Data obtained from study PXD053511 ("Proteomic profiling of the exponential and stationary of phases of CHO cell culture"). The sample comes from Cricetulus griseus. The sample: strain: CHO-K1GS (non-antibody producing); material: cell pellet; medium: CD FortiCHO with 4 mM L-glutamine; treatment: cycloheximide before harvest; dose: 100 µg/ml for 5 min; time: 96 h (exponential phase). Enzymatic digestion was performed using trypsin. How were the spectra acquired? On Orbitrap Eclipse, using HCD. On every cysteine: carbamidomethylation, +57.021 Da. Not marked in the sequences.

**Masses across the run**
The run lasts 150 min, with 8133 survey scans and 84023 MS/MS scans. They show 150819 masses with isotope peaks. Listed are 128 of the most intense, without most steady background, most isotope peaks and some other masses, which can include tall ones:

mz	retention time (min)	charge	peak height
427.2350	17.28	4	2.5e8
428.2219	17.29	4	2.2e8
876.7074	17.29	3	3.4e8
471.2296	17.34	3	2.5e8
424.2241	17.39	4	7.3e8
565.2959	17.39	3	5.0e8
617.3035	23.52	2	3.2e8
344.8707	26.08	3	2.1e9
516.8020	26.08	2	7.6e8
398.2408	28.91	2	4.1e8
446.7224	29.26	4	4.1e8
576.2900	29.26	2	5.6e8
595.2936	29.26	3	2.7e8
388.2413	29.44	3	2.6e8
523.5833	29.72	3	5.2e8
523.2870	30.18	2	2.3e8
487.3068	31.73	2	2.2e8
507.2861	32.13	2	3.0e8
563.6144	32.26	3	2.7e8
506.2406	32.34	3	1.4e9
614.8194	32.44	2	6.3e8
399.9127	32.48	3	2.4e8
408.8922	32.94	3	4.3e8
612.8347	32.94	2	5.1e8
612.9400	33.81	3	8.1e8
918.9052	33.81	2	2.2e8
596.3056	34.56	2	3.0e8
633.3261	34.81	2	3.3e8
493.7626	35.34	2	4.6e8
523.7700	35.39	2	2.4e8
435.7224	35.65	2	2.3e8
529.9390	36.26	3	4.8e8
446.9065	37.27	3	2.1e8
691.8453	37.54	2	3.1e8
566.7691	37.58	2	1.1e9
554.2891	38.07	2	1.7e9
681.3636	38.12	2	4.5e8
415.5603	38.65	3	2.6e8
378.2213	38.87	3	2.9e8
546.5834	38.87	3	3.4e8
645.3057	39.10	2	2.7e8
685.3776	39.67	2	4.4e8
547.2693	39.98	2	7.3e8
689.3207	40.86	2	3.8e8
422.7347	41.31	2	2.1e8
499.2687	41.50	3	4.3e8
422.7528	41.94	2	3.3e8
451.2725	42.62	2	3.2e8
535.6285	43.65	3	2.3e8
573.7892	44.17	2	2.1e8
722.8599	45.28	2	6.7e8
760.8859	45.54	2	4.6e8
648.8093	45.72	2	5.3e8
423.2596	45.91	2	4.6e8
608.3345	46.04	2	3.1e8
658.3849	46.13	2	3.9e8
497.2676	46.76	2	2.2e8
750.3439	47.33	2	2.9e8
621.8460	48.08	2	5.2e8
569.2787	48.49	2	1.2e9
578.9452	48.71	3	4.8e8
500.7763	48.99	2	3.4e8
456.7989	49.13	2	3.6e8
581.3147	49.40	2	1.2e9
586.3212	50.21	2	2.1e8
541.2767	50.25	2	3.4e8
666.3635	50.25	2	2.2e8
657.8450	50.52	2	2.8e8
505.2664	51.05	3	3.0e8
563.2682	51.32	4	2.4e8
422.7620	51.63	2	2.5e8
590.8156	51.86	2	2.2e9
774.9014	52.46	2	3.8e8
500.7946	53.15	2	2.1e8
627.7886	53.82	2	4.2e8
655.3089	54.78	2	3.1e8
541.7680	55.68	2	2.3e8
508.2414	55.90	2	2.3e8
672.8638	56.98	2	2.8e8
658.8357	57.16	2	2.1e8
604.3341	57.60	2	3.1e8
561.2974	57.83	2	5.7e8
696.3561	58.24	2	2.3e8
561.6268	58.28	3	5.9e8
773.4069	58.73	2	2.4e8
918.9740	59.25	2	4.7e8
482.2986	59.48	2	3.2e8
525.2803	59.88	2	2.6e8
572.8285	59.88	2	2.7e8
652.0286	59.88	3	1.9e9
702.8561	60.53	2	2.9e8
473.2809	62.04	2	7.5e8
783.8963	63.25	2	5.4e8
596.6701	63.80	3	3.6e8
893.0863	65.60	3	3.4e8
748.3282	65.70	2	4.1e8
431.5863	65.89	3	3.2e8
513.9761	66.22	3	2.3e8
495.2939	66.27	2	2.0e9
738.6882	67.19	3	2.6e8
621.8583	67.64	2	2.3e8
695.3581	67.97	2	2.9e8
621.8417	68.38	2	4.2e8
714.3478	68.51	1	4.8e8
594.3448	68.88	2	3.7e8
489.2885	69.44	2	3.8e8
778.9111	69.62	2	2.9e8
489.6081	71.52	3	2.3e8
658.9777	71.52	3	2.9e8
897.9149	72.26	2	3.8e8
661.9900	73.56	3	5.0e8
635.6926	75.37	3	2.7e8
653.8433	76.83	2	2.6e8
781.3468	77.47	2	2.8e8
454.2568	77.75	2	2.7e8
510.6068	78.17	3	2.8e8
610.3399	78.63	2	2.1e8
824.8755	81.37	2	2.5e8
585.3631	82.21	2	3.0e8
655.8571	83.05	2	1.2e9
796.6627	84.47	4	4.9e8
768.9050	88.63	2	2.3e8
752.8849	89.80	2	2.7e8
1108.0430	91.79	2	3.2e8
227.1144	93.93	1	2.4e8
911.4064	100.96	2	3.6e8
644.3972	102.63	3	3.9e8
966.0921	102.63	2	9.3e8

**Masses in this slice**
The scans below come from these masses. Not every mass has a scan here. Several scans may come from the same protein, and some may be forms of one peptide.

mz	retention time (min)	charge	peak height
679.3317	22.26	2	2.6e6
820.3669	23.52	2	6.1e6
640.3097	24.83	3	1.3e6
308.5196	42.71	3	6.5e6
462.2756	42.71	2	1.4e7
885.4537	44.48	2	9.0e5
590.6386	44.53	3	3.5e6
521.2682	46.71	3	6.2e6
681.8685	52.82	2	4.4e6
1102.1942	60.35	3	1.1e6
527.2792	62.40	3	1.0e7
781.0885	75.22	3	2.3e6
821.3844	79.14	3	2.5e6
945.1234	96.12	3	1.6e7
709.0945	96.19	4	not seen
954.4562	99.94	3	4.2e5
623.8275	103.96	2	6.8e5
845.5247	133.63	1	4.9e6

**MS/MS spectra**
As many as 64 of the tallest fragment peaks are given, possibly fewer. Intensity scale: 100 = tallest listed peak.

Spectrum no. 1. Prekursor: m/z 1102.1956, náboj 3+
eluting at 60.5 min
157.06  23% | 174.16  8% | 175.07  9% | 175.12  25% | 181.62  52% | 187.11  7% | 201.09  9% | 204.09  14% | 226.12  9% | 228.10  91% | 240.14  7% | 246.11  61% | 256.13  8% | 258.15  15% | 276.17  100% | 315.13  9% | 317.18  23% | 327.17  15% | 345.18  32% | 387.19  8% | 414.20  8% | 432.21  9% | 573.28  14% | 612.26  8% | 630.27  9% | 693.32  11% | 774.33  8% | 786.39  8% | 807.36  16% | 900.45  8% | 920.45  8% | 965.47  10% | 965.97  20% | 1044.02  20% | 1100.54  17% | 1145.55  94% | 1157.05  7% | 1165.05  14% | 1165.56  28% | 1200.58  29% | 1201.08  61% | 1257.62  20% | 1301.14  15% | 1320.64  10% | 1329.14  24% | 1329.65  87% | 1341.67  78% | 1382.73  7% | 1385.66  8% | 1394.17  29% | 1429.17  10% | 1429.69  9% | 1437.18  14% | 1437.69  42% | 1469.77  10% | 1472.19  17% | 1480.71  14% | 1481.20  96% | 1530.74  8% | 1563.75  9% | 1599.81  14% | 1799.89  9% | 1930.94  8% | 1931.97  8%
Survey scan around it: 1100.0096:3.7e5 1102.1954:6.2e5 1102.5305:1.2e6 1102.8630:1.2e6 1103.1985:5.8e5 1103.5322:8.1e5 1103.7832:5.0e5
Fragment assignments: y1 at 175.12, y2 at 276.17, y7 at 693.32, y8 at 807.36, y9 at 920.45, y11 at 1145.55, y11 2+ at 573.28, y13 at 1341.67, y14 at 1469.77, y18 2+ at 965.47, y21 2+ at 1100.54, y22 2+ at 1165.05, y23 2+ at 1200.58, y26 2+ at 1329.14, y28 2+ at 1437.18, y29 2+ at 1480.71, b2 at 175.07, b3 at 246.11, b4 at 345.18, b5 at 432.21, b29 2+ at 1429.17, y26-NH3 2+ at 1320.64, y29-NH3 2+ at 1472.19, b2-H2O at 157.06, b3-H2O at 228.10, b4-H2O at 327.17, b5-H2O at 414.20, b7-H2O at 630.27, b9-H2O at 774.33, a4 at 317.18, VS internal at 187.11, AE internal at 201.09, PQ internal at 226.12, EK-H2O internal at 240.14, EK internal at 258.15, AEN internal at 315.13, EEK internal at 387.19, y18 2+ iso1 at 965.97, y22 2+ iso1 at 1165.56, y23 2+ iso1 at 1201.08, y28 2+ iso1 at 1437.69
Sequences that fit:
1. SSAVSSEGSLAENGVMAEEKPVPQLNGSTGDTR	confident, 99%

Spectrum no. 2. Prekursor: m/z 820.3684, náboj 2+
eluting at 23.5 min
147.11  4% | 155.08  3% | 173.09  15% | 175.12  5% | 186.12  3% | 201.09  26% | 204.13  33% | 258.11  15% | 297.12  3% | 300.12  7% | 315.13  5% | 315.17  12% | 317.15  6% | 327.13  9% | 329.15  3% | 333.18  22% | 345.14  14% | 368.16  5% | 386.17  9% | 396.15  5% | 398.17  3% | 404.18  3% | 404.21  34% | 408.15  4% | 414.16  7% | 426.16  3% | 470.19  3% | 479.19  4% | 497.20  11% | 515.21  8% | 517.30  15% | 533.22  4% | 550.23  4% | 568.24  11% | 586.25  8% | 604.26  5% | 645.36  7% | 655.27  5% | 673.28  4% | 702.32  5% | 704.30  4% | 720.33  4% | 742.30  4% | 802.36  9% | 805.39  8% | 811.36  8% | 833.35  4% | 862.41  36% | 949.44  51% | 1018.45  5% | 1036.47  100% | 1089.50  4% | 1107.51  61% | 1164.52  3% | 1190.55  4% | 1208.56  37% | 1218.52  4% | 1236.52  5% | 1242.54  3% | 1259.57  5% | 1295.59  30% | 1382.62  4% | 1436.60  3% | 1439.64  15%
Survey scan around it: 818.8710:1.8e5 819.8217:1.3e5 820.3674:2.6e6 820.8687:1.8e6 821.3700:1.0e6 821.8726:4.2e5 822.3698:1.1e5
Fragment assignments: y1 at 147.11, y2 at 204.13, y3 at 333.18, y4 at 404.21, y5 at 517.30, y6 at 645.36, y7 at 805.39, y8 at 862.41, y9 at 949.44, y10 at 1036.47, y11 at 1107.51, y12 at 1208.56, y13 at 1295.59, y14 at 1382.62, y15 at 1439.64, y15 2+ at 720.33, b2 at 201.09, b3 at 258.11, b4 at 345.14, b6 at 533.22, b7 at 604.26, b13 at 1236.52, b15 at 1436.60, y2-H2O at 186.12, y3-H2O at 315.17, y10-H2O at 1018.45, y11-H2O at 1089.50, y12-H2O at 1190.55, b4-H2O at 327.13, b5-H2O at 414.16, b6-H2O at 515.21, b7-H2O at 586.25, b8-H2O at 673.28, b13-H2O at 1218.52, a2 at 173.09, a4 at 317.15, precursor-H2O 2+ at 811.36
Sequences that fit:
1. AEGSSTASSGCQLAEGK	confident, 99%

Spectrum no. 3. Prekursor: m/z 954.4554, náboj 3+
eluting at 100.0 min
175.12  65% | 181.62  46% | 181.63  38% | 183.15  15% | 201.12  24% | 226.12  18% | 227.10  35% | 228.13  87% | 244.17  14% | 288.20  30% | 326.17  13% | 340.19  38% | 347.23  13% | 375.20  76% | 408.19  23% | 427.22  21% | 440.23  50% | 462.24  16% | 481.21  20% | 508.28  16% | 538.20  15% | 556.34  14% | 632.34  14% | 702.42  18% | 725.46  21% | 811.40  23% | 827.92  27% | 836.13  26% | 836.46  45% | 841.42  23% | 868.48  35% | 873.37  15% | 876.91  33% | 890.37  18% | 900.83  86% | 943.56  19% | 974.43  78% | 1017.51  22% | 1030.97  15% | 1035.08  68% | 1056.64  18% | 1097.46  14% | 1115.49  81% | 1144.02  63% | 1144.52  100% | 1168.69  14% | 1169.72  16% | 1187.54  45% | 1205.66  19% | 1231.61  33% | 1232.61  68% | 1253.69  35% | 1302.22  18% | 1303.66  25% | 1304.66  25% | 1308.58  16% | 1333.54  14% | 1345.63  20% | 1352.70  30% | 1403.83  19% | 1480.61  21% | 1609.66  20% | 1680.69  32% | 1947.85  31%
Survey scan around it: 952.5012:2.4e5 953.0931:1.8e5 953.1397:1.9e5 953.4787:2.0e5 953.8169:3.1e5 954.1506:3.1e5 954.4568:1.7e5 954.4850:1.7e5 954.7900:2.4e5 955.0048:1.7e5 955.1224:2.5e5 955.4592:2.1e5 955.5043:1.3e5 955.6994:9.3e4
Fragment assignments: y1 at 175.12, y12 at 1333.54, y13 at 1480.61, y14 at 1609.66, y15 at 1680.69, y18 at 1947.85, y18 2+ at 974.43, y19 2+ at 1030.97, y21 2+ at 1144.02, y22 2+ at 1187.54, b2 at 228.13, b3 at 375.20, PEL internal at 340.19, LSPE internal at 427.22, NFLS internal at 462.24, PELPA internal at 508.28, y21 2+ iso1 at 1144.52
Sequences that fit:
1. LNFLSPELPAVAEFSTNETMGHS(+27.99)ADR	doubtful, 10%
2. LNFLSPELPAVAEFS(+27.99)TNETMGHSADR	doubtful, 10%
3. LNFLSPELPAVAEFST(+27.99)NETMGHSADR	doubtful, 5%
4. LNFLSPELPAVAEFSTNET(+27.99)MGHSADR	doubtful, 5%

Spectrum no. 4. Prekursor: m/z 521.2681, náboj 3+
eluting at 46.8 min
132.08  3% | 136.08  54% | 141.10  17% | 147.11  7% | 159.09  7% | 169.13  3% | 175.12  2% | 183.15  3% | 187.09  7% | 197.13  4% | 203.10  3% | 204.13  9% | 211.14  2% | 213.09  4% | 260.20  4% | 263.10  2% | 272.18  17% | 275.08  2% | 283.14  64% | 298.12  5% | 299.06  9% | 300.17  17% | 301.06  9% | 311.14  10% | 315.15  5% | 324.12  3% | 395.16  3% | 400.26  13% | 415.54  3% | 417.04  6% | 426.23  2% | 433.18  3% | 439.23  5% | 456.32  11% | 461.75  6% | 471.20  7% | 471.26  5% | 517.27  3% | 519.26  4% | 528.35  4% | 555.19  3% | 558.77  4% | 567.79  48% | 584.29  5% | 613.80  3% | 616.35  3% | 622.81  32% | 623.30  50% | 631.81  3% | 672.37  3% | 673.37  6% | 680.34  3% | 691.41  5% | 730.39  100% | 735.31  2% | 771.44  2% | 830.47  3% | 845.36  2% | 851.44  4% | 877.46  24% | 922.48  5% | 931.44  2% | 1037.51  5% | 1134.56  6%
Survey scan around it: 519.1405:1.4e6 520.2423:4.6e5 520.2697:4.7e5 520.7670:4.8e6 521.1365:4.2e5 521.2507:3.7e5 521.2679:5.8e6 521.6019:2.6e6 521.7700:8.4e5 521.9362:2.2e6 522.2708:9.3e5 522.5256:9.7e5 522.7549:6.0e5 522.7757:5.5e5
Fragment assignments: y1 at 147.11, y2 at 204.13, y4 at 400.26, y5 at 528.35, y6 at 691.41, y7 at 851.44, y7 2+ at 426.23, y8 at 922.48, y8 2+ at 461.75, y9 at 1037.51, y9 2+ at 519.26, y10 at 1134.56, y10 2+ at 567.79, y11 2+ at 631.81, b2 at 300.17, y10-H2O 2+ at 558.77, y11-H2O 2+ at 622.81, y11-NH3 2+ at 623.30, a2 at 272.18, PV-CO internal at 169.13, PV internal at 197.13, PD internal at 213.09, WQ internal at 315.15, PDACYK internal at 735.31, Imm-Y at 136.08, Imm-W at 159.09
Sequences that fit:
1. LWQPDACYKPVGK	confident, 99%
Probable co-eluting peptide: YFGGCPVIK/2 at m/z 520.77, with y2 at 260.20, b2 at 311.14, y4 at 456.32, y5 at 616.35, y6 at 673.37, y7 at 730.39, y8 at 877.46

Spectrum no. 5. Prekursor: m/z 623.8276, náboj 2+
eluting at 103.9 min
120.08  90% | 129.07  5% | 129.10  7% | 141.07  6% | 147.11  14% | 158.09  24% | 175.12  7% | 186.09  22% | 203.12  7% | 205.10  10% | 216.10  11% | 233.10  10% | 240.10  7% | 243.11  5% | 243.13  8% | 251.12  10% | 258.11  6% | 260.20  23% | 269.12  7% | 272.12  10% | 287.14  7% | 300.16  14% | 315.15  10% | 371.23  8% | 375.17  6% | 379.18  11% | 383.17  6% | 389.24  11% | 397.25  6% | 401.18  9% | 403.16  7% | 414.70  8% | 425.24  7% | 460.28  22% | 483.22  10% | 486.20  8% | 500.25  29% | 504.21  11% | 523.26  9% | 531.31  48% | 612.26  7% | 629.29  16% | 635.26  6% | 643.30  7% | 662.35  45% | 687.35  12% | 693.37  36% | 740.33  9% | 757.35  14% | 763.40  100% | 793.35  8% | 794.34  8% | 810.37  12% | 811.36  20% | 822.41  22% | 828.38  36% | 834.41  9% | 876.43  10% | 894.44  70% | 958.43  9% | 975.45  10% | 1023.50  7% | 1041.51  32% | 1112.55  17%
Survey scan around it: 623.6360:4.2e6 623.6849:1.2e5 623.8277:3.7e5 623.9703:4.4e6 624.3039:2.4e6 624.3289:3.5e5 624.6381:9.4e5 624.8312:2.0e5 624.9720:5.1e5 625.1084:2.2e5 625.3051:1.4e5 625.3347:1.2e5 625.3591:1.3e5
Fragment assignments: y1 at 175.12, y4 at 523.26, y6 at 693.37, y7 at 822.41, b4 at 425.24, y1-NH3 at 158.09, a4 at 397.25, Imm-F at 120.08
Sequences that fit:
1. (-17.03)-QSILEGLNFSR	fairly confident, 90%
Probable co-eluting peptide: NATNVEQAFMTMAAEIK/3 at m/z 623.64, with y1 at 147.11, b2 at 186.09, y2 at 260.20, b3 at 287.14, y3 at 389.24, b4 at 401.18, y4 at 460.28, b5 at 500.25, y5 at 531.31, b6 at 629.29, y6 at 662.35, b7 at 757.35, y7 at 763.40, b8 at 828.38, y8 at 894.44, b9 at 975.45, y9 at 1041.51, y10 at 1112.55

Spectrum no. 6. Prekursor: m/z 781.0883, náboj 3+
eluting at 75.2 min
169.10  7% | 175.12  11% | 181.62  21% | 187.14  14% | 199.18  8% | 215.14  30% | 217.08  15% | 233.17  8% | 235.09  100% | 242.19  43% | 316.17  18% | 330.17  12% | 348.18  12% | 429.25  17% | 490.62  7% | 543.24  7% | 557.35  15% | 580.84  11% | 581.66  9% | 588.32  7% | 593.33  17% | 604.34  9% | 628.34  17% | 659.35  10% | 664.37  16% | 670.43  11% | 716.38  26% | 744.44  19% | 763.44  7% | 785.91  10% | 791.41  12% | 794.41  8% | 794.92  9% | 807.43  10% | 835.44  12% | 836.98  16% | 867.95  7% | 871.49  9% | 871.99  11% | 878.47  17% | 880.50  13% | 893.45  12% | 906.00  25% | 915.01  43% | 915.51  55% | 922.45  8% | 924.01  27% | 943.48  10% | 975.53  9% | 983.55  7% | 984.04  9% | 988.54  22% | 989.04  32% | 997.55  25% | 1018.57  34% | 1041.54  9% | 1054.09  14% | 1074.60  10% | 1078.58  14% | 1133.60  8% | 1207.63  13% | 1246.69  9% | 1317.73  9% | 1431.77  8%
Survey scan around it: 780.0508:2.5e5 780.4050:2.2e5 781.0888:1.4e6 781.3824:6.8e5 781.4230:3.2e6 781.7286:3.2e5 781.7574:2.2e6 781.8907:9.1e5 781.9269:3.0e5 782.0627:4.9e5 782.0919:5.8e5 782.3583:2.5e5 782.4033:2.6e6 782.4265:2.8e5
Fragment assignments: y2 at 235.09, y3 at 348.18, b2 at 242.19, b5 at 557.35, b6 at 670.43, b14 2+ at 744.44, b16 2+ at 836.98, b17 2+ at 880.50, b18 2+ at 924.01, b19 2+ at 997.55, b20 2+ at 1054.09, y2-H2O at 217.08, y3-H2O at 330.17, y20-H2O 2+ at 1041.54, b17-H2O 2+ at 871.49, b18-H2O 2+ at 915.01, b19-H2O 2+ at 988.54, PA internal at 169.10, LT-CO internal at 187.14, LT internal at 215.14, PAF internal at 316.17, PAFI internal at 429.25, b17-H2O 2+ iso1 at 871.99, b18-H2O 2+ iso1 at 915.51, b19-H2O 2+ iso1 at 989.04
Sequences that fit:
1. LKPAFIKPYGTVTAANSSFLTD	fairly confident, 90%

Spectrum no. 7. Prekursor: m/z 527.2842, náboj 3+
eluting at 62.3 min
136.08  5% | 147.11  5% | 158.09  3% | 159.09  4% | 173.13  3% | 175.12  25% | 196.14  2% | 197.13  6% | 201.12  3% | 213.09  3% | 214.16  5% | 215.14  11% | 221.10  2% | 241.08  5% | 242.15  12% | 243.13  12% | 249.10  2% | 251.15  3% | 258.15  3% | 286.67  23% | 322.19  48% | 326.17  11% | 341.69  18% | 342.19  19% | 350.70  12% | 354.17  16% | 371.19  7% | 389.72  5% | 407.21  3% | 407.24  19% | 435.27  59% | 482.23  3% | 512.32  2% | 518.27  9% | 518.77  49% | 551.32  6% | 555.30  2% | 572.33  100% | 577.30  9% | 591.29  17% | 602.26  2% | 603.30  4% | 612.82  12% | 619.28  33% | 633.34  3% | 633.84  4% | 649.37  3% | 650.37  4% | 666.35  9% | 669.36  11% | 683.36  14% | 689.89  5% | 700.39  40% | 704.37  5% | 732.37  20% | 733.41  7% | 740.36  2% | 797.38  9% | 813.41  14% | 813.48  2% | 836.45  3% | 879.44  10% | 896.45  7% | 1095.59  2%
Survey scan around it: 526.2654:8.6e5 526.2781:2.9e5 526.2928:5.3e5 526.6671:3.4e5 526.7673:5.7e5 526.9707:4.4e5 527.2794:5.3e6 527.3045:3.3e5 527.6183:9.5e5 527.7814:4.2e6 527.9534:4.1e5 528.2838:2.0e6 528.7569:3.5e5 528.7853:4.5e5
Fragment assignments: y1 at 175.12, y5 at 603.30, y6 at 740.36, y7 at 797.38, y8 at 896.45, y11 2+ at 577.30, y12 2+ at 612.82, y13 2+ at 669.36, b2 at 243.13, y1-NH3 at 158.09, a2 at 215.14, Imm-W at 159.09
Sequences that fit:
1. LEIAGTVVGHWAGNR	confident, 99%

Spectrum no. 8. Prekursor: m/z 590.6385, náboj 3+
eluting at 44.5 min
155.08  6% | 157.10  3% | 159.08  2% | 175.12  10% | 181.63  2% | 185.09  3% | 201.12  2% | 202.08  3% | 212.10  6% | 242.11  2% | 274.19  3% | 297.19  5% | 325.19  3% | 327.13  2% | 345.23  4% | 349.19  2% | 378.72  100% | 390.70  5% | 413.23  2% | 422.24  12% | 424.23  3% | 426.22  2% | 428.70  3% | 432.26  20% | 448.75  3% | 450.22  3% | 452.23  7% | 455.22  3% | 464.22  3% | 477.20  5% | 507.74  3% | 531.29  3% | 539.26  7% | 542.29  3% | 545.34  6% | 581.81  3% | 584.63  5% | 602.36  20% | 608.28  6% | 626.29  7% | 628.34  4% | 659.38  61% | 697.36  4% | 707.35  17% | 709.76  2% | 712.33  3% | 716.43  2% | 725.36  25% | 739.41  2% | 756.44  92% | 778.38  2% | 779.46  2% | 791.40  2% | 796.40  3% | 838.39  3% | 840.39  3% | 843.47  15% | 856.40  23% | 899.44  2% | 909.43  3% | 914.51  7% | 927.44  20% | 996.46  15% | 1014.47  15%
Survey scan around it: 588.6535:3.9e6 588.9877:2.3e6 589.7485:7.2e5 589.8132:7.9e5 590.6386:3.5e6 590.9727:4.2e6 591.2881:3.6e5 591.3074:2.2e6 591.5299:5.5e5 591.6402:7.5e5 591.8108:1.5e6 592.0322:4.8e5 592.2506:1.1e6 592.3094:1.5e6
Fragment assignments: y1 at 175.12, y2 at 274.19, y3 at 345.23, y4 at 432.26, y5 at 545.34, y6 at 602.36, y7 at 659.38, y8 at 756.44, y8 2+ at 378.72, y9 at 843.47, y9 2+ at 422.24, y10 at 914.51, b2 at 202.08, b4 at 452.23, b5 at 539.26, b6 at 626.29, b7 at 725.36, b8 at 856.40, b8 2+ at 428.70, b9 at 927.44, b9 2+ at 464.22, b10 at 1014.47, b10 2+ at 507.74, y8-NH3 at 739.41, y9-H2O 2+ at 413.23, y10-H2O 2+ at 448.75, b6-H2O at 608.28, b7-H2O at 707.35, b8-H2O at 838.39, b9-H2O at 909.43, b9-H2O 2+ at 455.22, b10-H2O at 996.46, a4 at 424.23, a7 at 697.36, a9 at 899.44, precursor-H2O 3+ at 584.63, PG internal at 155.08, SP-CO internal at 157.10, AS internal at 159.08, SP internal at 185.09, LS internal at 201.12, PGG internal at 212.10, SPG internal at 242.11, PGGL internal at 325.19
Sequences that fit:
1. SNLHSSVMASPGGLSAVR	confident, 99%

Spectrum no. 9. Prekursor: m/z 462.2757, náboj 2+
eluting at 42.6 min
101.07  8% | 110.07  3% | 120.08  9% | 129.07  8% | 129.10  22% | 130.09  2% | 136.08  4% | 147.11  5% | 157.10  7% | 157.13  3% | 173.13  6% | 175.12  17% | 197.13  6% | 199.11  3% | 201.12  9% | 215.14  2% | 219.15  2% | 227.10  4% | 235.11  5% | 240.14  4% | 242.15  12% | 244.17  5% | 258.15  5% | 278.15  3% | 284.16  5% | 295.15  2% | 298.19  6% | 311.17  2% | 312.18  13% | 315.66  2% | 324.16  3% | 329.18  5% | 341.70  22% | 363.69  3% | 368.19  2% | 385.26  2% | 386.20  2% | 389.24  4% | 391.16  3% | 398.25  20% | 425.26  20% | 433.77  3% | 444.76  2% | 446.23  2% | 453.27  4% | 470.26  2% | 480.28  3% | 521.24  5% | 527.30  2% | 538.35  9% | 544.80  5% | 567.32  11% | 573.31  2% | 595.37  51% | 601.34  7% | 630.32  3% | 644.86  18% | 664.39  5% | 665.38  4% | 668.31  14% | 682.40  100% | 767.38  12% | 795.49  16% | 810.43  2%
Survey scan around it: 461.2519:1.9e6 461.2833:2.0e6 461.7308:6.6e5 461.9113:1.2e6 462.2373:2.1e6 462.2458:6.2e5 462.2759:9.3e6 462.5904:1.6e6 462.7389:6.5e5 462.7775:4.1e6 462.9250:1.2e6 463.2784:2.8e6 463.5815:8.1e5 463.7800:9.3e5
Fragment assignments: y1 at 175.12, y2 at 312.18, y3 at 425.26, y4 at 538.35, y5 at 595.37, y5 2+ at 298.19, y6 at 682.40, y6 2+ at 341.70, y7 at 795.49, y7 2+ at 398.25, y8 2+ at 433.77, b2 at 129.07, b3 at 242.15, b4 at 329.18, b5 at 386.20, y2-NH3 at 295.15, y6-H2O at 664.39, y6-NH3 at 665.38, y7-H2O 2+ at 389.24, b4-H2O at 311.17, b5-H2O at 368.19, a2 at 101.07, precursor-H2O 2+ at 453.27, LS-CO internal at 173.13, LS internal at 201.12, LSG-H2O internal at 240.14, LSG internal at 258.15, Imm-H at 110.07
Sequences that fit:
1. GALSGLLHR	confident, 99%

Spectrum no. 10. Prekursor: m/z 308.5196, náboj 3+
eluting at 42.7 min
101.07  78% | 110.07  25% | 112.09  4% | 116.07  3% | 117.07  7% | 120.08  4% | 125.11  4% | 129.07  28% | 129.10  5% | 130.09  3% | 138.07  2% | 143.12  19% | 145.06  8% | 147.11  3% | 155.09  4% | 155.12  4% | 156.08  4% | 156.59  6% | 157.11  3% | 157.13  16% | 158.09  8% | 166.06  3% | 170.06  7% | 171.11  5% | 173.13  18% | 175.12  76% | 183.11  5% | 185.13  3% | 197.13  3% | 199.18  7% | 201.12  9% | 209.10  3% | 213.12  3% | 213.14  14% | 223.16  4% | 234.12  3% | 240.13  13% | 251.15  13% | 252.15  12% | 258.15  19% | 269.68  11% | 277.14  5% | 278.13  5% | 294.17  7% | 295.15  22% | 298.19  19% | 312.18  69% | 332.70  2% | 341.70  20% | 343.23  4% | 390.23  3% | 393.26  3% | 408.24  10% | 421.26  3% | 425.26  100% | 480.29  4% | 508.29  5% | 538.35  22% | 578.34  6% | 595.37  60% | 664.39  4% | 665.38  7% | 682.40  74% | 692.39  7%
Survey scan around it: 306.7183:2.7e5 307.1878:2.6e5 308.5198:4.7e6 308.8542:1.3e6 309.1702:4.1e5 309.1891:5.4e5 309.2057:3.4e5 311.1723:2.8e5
Same neutral mass as scan 9, in a different charge state and at about the same time. Recurring here: scan 9's y1, y2, y3, y4, y5, y5 2+, y6 and y6 2+.
Fragment assignments: y1 at 175.12, y2 at 312.18, y2 2+ at 156.59, y3 at 425.26, y3 2+ at 213.14, y4 at 538.35, y4 2+ at 269.68, y5 at 595.37, y5 2+ at 298.19, y6 at 682.40, y6 2+ at 341.70, b2 at 129.07, y1-H2O at 157.11, y1-NH3 at 158.09, y2-H2O at 294.17, y2-NH3 at 295.15, y3-NH3 at 408.24, y5-NH3 at 578.34, y6-H2O at 664.39, y6-NH3 at 665.38, y6-H2O 2+ at 332.70, a2 at 101.07, SG-CO internal at 117.07, GL-CO internal at 143.12, SG internal at 145.06, AL-CO internal at 157.13, GL internal at 171.11, LS-CO internal at 173.13, LS-H2O internal at 183.11, AL internal at 185.13, LS internal at 201.12, LH-CO internal at 223.16, LSG-H2O internal at 240.13, LH internal at 251.15, LSG internal at 258.15, GLLH internal at 421.26, Imm-H at 110.07, Imm-R-NH3 at 112.09
Sequences that fit:
1. GALSGLLHR	confident, 99%

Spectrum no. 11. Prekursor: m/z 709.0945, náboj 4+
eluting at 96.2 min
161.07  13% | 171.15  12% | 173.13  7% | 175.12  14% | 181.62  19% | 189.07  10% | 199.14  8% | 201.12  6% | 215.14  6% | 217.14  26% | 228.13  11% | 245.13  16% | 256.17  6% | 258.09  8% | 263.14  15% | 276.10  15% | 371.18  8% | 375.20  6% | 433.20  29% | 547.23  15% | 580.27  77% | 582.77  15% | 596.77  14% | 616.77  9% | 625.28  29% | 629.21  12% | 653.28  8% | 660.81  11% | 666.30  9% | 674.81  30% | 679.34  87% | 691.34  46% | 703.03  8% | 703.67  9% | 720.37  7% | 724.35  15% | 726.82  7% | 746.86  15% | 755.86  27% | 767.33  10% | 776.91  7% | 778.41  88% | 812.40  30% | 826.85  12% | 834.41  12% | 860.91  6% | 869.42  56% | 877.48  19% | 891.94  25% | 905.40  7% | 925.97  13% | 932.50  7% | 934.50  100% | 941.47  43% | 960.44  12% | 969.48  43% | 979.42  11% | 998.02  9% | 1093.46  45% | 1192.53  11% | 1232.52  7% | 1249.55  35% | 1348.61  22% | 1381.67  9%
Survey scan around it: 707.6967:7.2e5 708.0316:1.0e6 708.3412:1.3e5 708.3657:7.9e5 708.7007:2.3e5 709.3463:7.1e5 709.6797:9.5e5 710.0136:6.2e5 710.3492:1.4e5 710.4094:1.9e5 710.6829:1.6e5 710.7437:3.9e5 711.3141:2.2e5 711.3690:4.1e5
Fragment assignments: y1 at 175.12, y12 2+ at 653.28, y13 2+ at 726.82, y15 2+ at 826.85, y18 2+ at 960.44, b2 at 228.13, b3 at 375.20, y6-NH3 at 625.28
Sequences that fit:
1. LNFLSPELPAVAEFSTNETMGHSADR	fairly confident, 90%

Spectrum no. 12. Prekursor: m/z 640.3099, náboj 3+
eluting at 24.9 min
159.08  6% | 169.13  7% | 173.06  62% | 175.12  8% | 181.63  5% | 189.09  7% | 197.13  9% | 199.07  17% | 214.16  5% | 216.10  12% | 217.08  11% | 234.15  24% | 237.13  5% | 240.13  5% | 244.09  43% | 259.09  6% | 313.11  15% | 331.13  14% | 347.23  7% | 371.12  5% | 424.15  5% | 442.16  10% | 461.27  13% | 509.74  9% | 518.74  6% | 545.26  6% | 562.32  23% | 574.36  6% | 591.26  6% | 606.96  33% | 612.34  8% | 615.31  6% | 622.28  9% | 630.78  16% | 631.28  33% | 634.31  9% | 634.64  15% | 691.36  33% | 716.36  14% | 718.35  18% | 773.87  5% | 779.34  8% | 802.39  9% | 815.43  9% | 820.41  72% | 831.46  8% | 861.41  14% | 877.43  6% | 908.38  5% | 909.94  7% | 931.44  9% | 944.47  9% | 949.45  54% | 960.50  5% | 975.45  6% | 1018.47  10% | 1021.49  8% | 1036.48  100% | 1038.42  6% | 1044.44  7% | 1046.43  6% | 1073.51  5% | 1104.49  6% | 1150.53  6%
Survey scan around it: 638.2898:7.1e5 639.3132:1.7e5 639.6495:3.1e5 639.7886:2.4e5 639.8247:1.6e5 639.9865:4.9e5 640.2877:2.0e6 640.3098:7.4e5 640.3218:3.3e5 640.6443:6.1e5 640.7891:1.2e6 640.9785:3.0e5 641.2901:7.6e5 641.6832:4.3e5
Fragment assignments: y1 at 175.12, y6 at 718.35, y8 at 975.45, y9 at 1104.49, b5 at 615.31, b6 at 716.36, b7 at 815.43, b8 at 944.47, b9 at 1073.51, precursor-H2O 3+ at 634.31, precursor-NH3 3+ at 634.64
Sequences that fit:
1. RTIEDTVEEQNEDKGR	fairly confident, 90%
Probable co-eluting peptide: DGASEEETNLSK/2 at m/z 640.29, with b2 at 173.06, y2 at 234.15, b3 at 244.09, b4 at 331.13, y3 at 347.23, y4 at 461.27, y5 at 562.32, y6 at 691.36, y7 at 820.41, y8 at 949.45, y9 at 1036.48, b10 at 1046.43

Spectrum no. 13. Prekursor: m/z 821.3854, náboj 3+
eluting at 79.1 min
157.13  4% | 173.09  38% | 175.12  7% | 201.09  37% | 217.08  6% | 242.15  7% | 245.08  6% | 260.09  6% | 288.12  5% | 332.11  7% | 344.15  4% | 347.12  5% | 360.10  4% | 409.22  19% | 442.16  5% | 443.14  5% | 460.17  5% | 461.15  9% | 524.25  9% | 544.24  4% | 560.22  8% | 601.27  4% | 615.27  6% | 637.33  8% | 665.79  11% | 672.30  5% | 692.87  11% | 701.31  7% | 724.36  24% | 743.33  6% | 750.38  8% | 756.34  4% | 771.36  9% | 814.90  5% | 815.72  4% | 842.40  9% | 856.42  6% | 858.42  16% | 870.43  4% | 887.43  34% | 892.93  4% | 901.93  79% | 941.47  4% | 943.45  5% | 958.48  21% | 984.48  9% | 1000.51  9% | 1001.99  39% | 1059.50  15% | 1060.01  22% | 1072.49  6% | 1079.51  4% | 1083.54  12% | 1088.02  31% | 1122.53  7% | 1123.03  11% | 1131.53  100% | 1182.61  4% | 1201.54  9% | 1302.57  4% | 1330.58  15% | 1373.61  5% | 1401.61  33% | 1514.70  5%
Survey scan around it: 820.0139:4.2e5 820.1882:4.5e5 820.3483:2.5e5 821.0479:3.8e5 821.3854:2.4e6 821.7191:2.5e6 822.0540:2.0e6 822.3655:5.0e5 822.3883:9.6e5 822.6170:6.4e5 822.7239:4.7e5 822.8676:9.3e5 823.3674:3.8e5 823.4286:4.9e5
Fragment assignments: y1 at 175.12, y3 at 409.22, y4 at 524.25, y5 at 637.33, y6 at 724.36, y7 at 887.43, y8 at 1000.51, y11 2+ at 692.87, y12 2+ at 750.38, y13 2+ at 814.90, y14 2+ at 858.42, y15 2+ at 901.93, y16 2+ at 958.48, y17 2+ at 1001.99, y18 2+ at 1059.50, y19 2+ at 1088.02, y20 2+ at 1131.53, b2 at 201.09, b3 at 288.12, b5 at 460.17, y15-H2O 2+ at 892.93, y19-NH3 2+ at 1079.51, y20-H2O 2+ at 1122.53, y20-NH3 2+ at 1123.03, b5-H2O at 442.16, a2 at 173.09, precursor-NH3 3+ at 815.72, ES internal at 217.08, ED internal at 245.08, SGD internal at 260.09, SED internal at 332.11, SGDS internal at 347.12, y18 2+ iso1 at 1060.01
Sequences that fit:
1. AESGDSISSEDRDLLYSIDAYR	confident, 99%

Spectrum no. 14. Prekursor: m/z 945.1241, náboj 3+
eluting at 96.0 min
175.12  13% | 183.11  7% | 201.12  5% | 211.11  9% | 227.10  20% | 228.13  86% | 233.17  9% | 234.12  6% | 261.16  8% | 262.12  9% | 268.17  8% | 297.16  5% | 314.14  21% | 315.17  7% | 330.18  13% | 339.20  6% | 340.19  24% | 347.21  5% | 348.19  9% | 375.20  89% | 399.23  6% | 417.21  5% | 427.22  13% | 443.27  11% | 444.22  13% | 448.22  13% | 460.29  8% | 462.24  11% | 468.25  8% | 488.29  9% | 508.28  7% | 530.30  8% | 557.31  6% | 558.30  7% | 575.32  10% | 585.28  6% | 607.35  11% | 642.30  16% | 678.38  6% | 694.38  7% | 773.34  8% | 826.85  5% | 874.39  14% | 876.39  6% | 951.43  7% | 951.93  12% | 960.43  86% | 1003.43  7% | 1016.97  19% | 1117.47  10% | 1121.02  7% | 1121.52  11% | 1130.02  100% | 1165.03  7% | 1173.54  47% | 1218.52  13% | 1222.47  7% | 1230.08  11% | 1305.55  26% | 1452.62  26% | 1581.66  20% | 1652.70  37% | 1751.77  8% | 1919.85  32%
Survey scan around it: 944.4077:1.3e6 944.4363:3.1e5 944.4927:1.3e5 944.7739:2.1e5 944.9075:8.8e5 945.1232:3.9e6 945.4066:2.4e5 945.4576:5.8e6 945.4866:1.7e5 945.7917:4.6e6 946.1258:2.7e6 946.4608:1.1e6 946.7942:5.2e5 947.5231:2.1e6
The same neutral mass as scan 11, in a different charge state and at about the same time. Recurring here: that scan's b2, b3, y1, y15 2+ and y18 2+.
Fragment assignments: y1 at 175.12, y4 at 448.22, y5 at 585.28, y6 at 642.30, y7 at 773.34, y8 at 874.39, y9 at 1003.43, y10 at 1117.47, y11 at 1218.52, y12 at 1305.55, y13 at 1452.62, y14 at 1581.66, y15 at 1652.70, y15 2+ at 826.85, y16 at 1751.77, y16 2+ at 876.39, y18 at 1919.85, y18 2+ at 960.43, y19 2+ at 1016.97, y21 2+ at 1130.02, y22 2+ at 1173.54, y23 2+ at 1230.08, b2 at 228.13, b3 at 375.20, b4 at 488.29, b5 at 575.32, y18-H2O 2+ at 951.43, y18-NH3 2+ at 951.93, y21-H2O 2+ at 1121.02, y21-NH3 2+ at 1121.52, y22-NH3 2+ at 1165.03, b2-NH3 at 211.11, b5-H2O at 557.31, b5-NH3 at 558.30, a3 at 347.21, a4 at 460.29, LS-H2O internal at 183.11, LS internal at 201.12, PE internal at 227.10, FL-CO internal at 233.17, NF-CO internal at 234.12, FL internal at 261.16, NF internal at 262.12, PAV internal at 268.17, SPE internal at 314.14, FLS-H2O internal at 330.18, PAVA internal at 339.20, PEL internal at 340.19, FLS internal at 348.19, LSPE internal at 427.22, NFLS internal at 462.24, PAVAE internal at 468.25, PELPA internal at 508.28, PELPAV internal at 607.35
Sequences that fit:
1. LNFLSPELPAVAEFSTNETMGHSADR	confident, 99%

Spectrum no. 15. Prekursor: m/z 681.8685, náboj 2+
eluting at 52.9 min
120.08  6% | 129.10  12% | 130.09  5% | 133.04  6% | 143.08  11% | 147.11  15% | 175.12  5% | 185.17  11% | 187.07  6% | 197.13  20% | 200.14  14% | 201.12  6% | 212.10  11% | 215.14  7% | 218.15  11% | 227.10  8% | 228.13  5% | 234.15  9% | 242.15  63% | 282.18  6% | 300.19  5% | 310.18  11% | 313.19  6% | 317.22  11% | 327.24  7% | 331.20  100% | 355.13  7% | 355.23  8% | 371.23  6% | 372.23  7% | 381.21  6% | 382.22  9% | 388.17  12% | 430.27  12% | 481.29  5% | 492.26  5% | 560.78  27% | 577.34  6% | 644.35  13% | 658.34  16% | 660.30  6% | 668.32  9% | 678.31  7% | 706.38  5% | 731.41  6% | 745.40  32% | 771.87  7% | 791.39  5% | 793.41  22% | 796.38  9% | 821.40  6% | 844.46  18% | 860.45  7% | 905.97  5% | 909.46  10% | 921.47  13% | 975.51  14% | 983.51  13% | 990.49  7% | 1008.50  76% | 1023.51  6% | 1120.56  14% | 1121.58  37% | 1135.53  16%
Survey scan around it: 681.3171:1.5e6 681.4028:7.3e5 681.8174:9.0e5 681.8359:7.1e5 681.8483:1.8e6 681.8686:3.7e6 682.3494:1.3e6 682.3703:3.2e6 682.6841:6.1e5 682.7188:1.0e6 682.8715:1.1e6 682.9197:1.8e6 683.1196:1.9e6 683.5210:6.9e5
Fragment assignments: y1 at 147.11, y2 at 234.15, y3 at 331.20, y4 at 430.27, y5 at 577.34, y6 at 706.38, y7 at 793.41, y8 at 921.47, y9 at 1008.50, y10 at 1121.58, b2 at 143.08, b3 at 242.15, b4 at 355.23, y1-H2O at 129.10, y1-NH3 at 130.09, y3-H2O at 313.19, y9-H2O at 990.49, a4 at 327.24, VP internal at 197.13, IS internal at 201.12, VIS-H2O internal at 282.18, VIS internal at 300.19, AVIS internal at 371.23, Imm-F at 120.08
Sequences that fit:
1. AAVISQSEFVPSK	confident, 99%
Probable co-eluting peptide: LEPNLQAQMYR/2 at m/z 681.85, with y1 at 175.12, y5 at 668.32, y6 at 796.38, y7 at 909.46, y8 at 1023.51, y9 at 1120.56

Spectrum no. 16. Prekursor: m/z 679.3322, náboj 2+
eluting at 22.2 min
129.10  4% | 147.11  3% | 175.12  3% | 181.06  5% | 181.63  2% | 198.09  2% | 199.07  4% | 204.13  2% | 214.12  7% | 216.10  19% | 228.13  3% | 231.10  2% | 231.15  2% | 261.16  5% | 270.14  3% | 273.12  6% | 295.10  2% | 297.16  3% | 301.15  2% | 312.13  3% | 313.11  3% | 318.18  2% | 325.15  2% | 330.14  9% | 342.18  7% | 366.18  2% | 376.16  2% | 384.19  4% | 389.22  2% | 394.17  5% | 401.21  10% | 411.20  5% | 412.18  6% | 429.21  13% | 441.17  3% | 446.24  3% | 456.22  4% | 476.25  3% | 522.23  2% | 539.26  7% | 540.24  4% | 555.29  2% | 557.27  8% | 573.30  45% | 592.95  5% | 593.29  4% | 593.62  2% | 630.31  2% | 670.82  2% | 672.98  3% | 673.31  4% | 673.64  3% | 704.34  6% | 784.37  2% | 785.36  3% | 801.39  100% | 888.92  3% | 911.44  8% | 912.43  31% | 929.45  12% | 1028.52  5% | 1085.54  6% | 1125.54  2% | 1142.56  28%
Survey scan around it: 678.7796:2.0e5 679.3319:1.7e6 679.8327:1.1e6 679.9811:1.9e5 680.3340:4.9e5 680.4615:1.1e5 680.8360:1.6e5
Fragment assignments: y1 at 147.11, y2 at 204.13, y3 at 261.16, y4 at 389.22, y5 at 476.25, y6 at 573.30, y7 at 704.34, y8 at 801.39, y9 at 929.45, y10 at 1028.52, y11 at 1085.54, y12 at 1142.56, b2 at 216.10, b3 at 273.12, b4 at 330.14, b5 at 429.21, b6 at 557.27, b8 at 785.36, y1-H2O at 129.10, y6-H2O at 555.29, y8-NH3 at 784.37, y9-H2O at 911.44, y9-NH3 at 912.43, y9-H2O 2+ at 456.22, y12-NH3 at 1125.54, b2-H2O at 198.09, b2-NH3 at 199.07, b4-H2O at 312.13, b4-NH3 at 313.11, b5-H2O at 411.20, b5-NH3 at 412.18, b6-H2O at 539.26, b6-NH3 at 540.24, a5 at 401.21, precursor-NH3 2+ at 670.82, GGV internal at 214.12, VQ internal at 228.13, QGGV internal at 342.18
Sequences that fit:
1. SQGGVQPMPSQGGK	confident, 99%

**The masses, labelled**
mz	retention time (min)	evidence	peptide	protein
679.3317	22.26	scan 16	SQGGVQPMPSQGGK	Fam120a
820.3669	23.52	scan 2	AEGSSTASSGCQLAEGK	Fam120a
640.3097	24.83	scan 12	RTIEDTVEEQNEDKGR	Lig1
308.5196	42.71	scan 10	GALSGLLHR	Hadhb
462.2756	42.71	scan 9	GALSGLLHR	Hadhb
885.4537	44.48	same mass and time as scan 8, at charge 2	SNLHSSVMASPGGLSAVR	Anln
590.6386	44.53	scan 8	SNLHSSVMASPGGLSAVR	Anln
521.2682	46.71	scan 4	LWQPDACYKPVGK	Anln
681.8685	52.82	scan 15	AAVISQSEFVPSK	Anln
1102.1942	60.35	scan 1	SSAVSSEGSLAENGVMAEEKPVPQLNGSTGDTR	Fam120a
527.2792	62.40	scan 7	LEIAGTVVGHWAGNR	Fam120a
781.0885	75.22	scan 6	LKPAFIKPYGTVTAANSSFLTD	Hadhb
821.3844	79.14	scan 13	AESGDSISSEDRDLLYSIDAYR	Anln
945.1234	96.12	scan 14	LNFLSPELPAVAEFSTNETMGHSADR	Hadhb
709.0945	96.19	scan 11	LNFLSPELPAVAEFSTNETMGHSADR	Hadhb
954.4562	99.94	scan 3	LNFLSPELPAVAEFSTNETMGHS(+27.99)ADR (only a guess)	Hadhb, if the peptide is right
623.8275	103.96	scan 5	(-17.03)-QSILEGLNFSR	Fam120a
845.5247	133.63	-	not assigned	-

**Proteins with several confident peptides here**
- Scans 1, 2, 5, 7 and 16: 5 peptides of Constitutive coactivator of PPAR-gamma-like protein 1 isoform X4 (Fam120a, A0A9J7FT24). These scans cover residues 501-517, 838-848, 934-962 and 1041-1073 of its 1119 residues.
- Scans 4, 8, 13 and 15: 4 peptides of Anillin (Anln, A0A9J7JNQ8). These scans cover residues 651-672, 786-798, 915-932 and 1126-1138 of its 1139 residues.
- Scans 6, 9, 10, 11 and 14: 3 peptides of Trifunctional enzyme subunit beta, mitochondrial (Hadhb, A0A8C2MCX5). These scans cover residues 83-91, 205-230 and 293-314 of its 475 residues. Scan 3 may belong here too.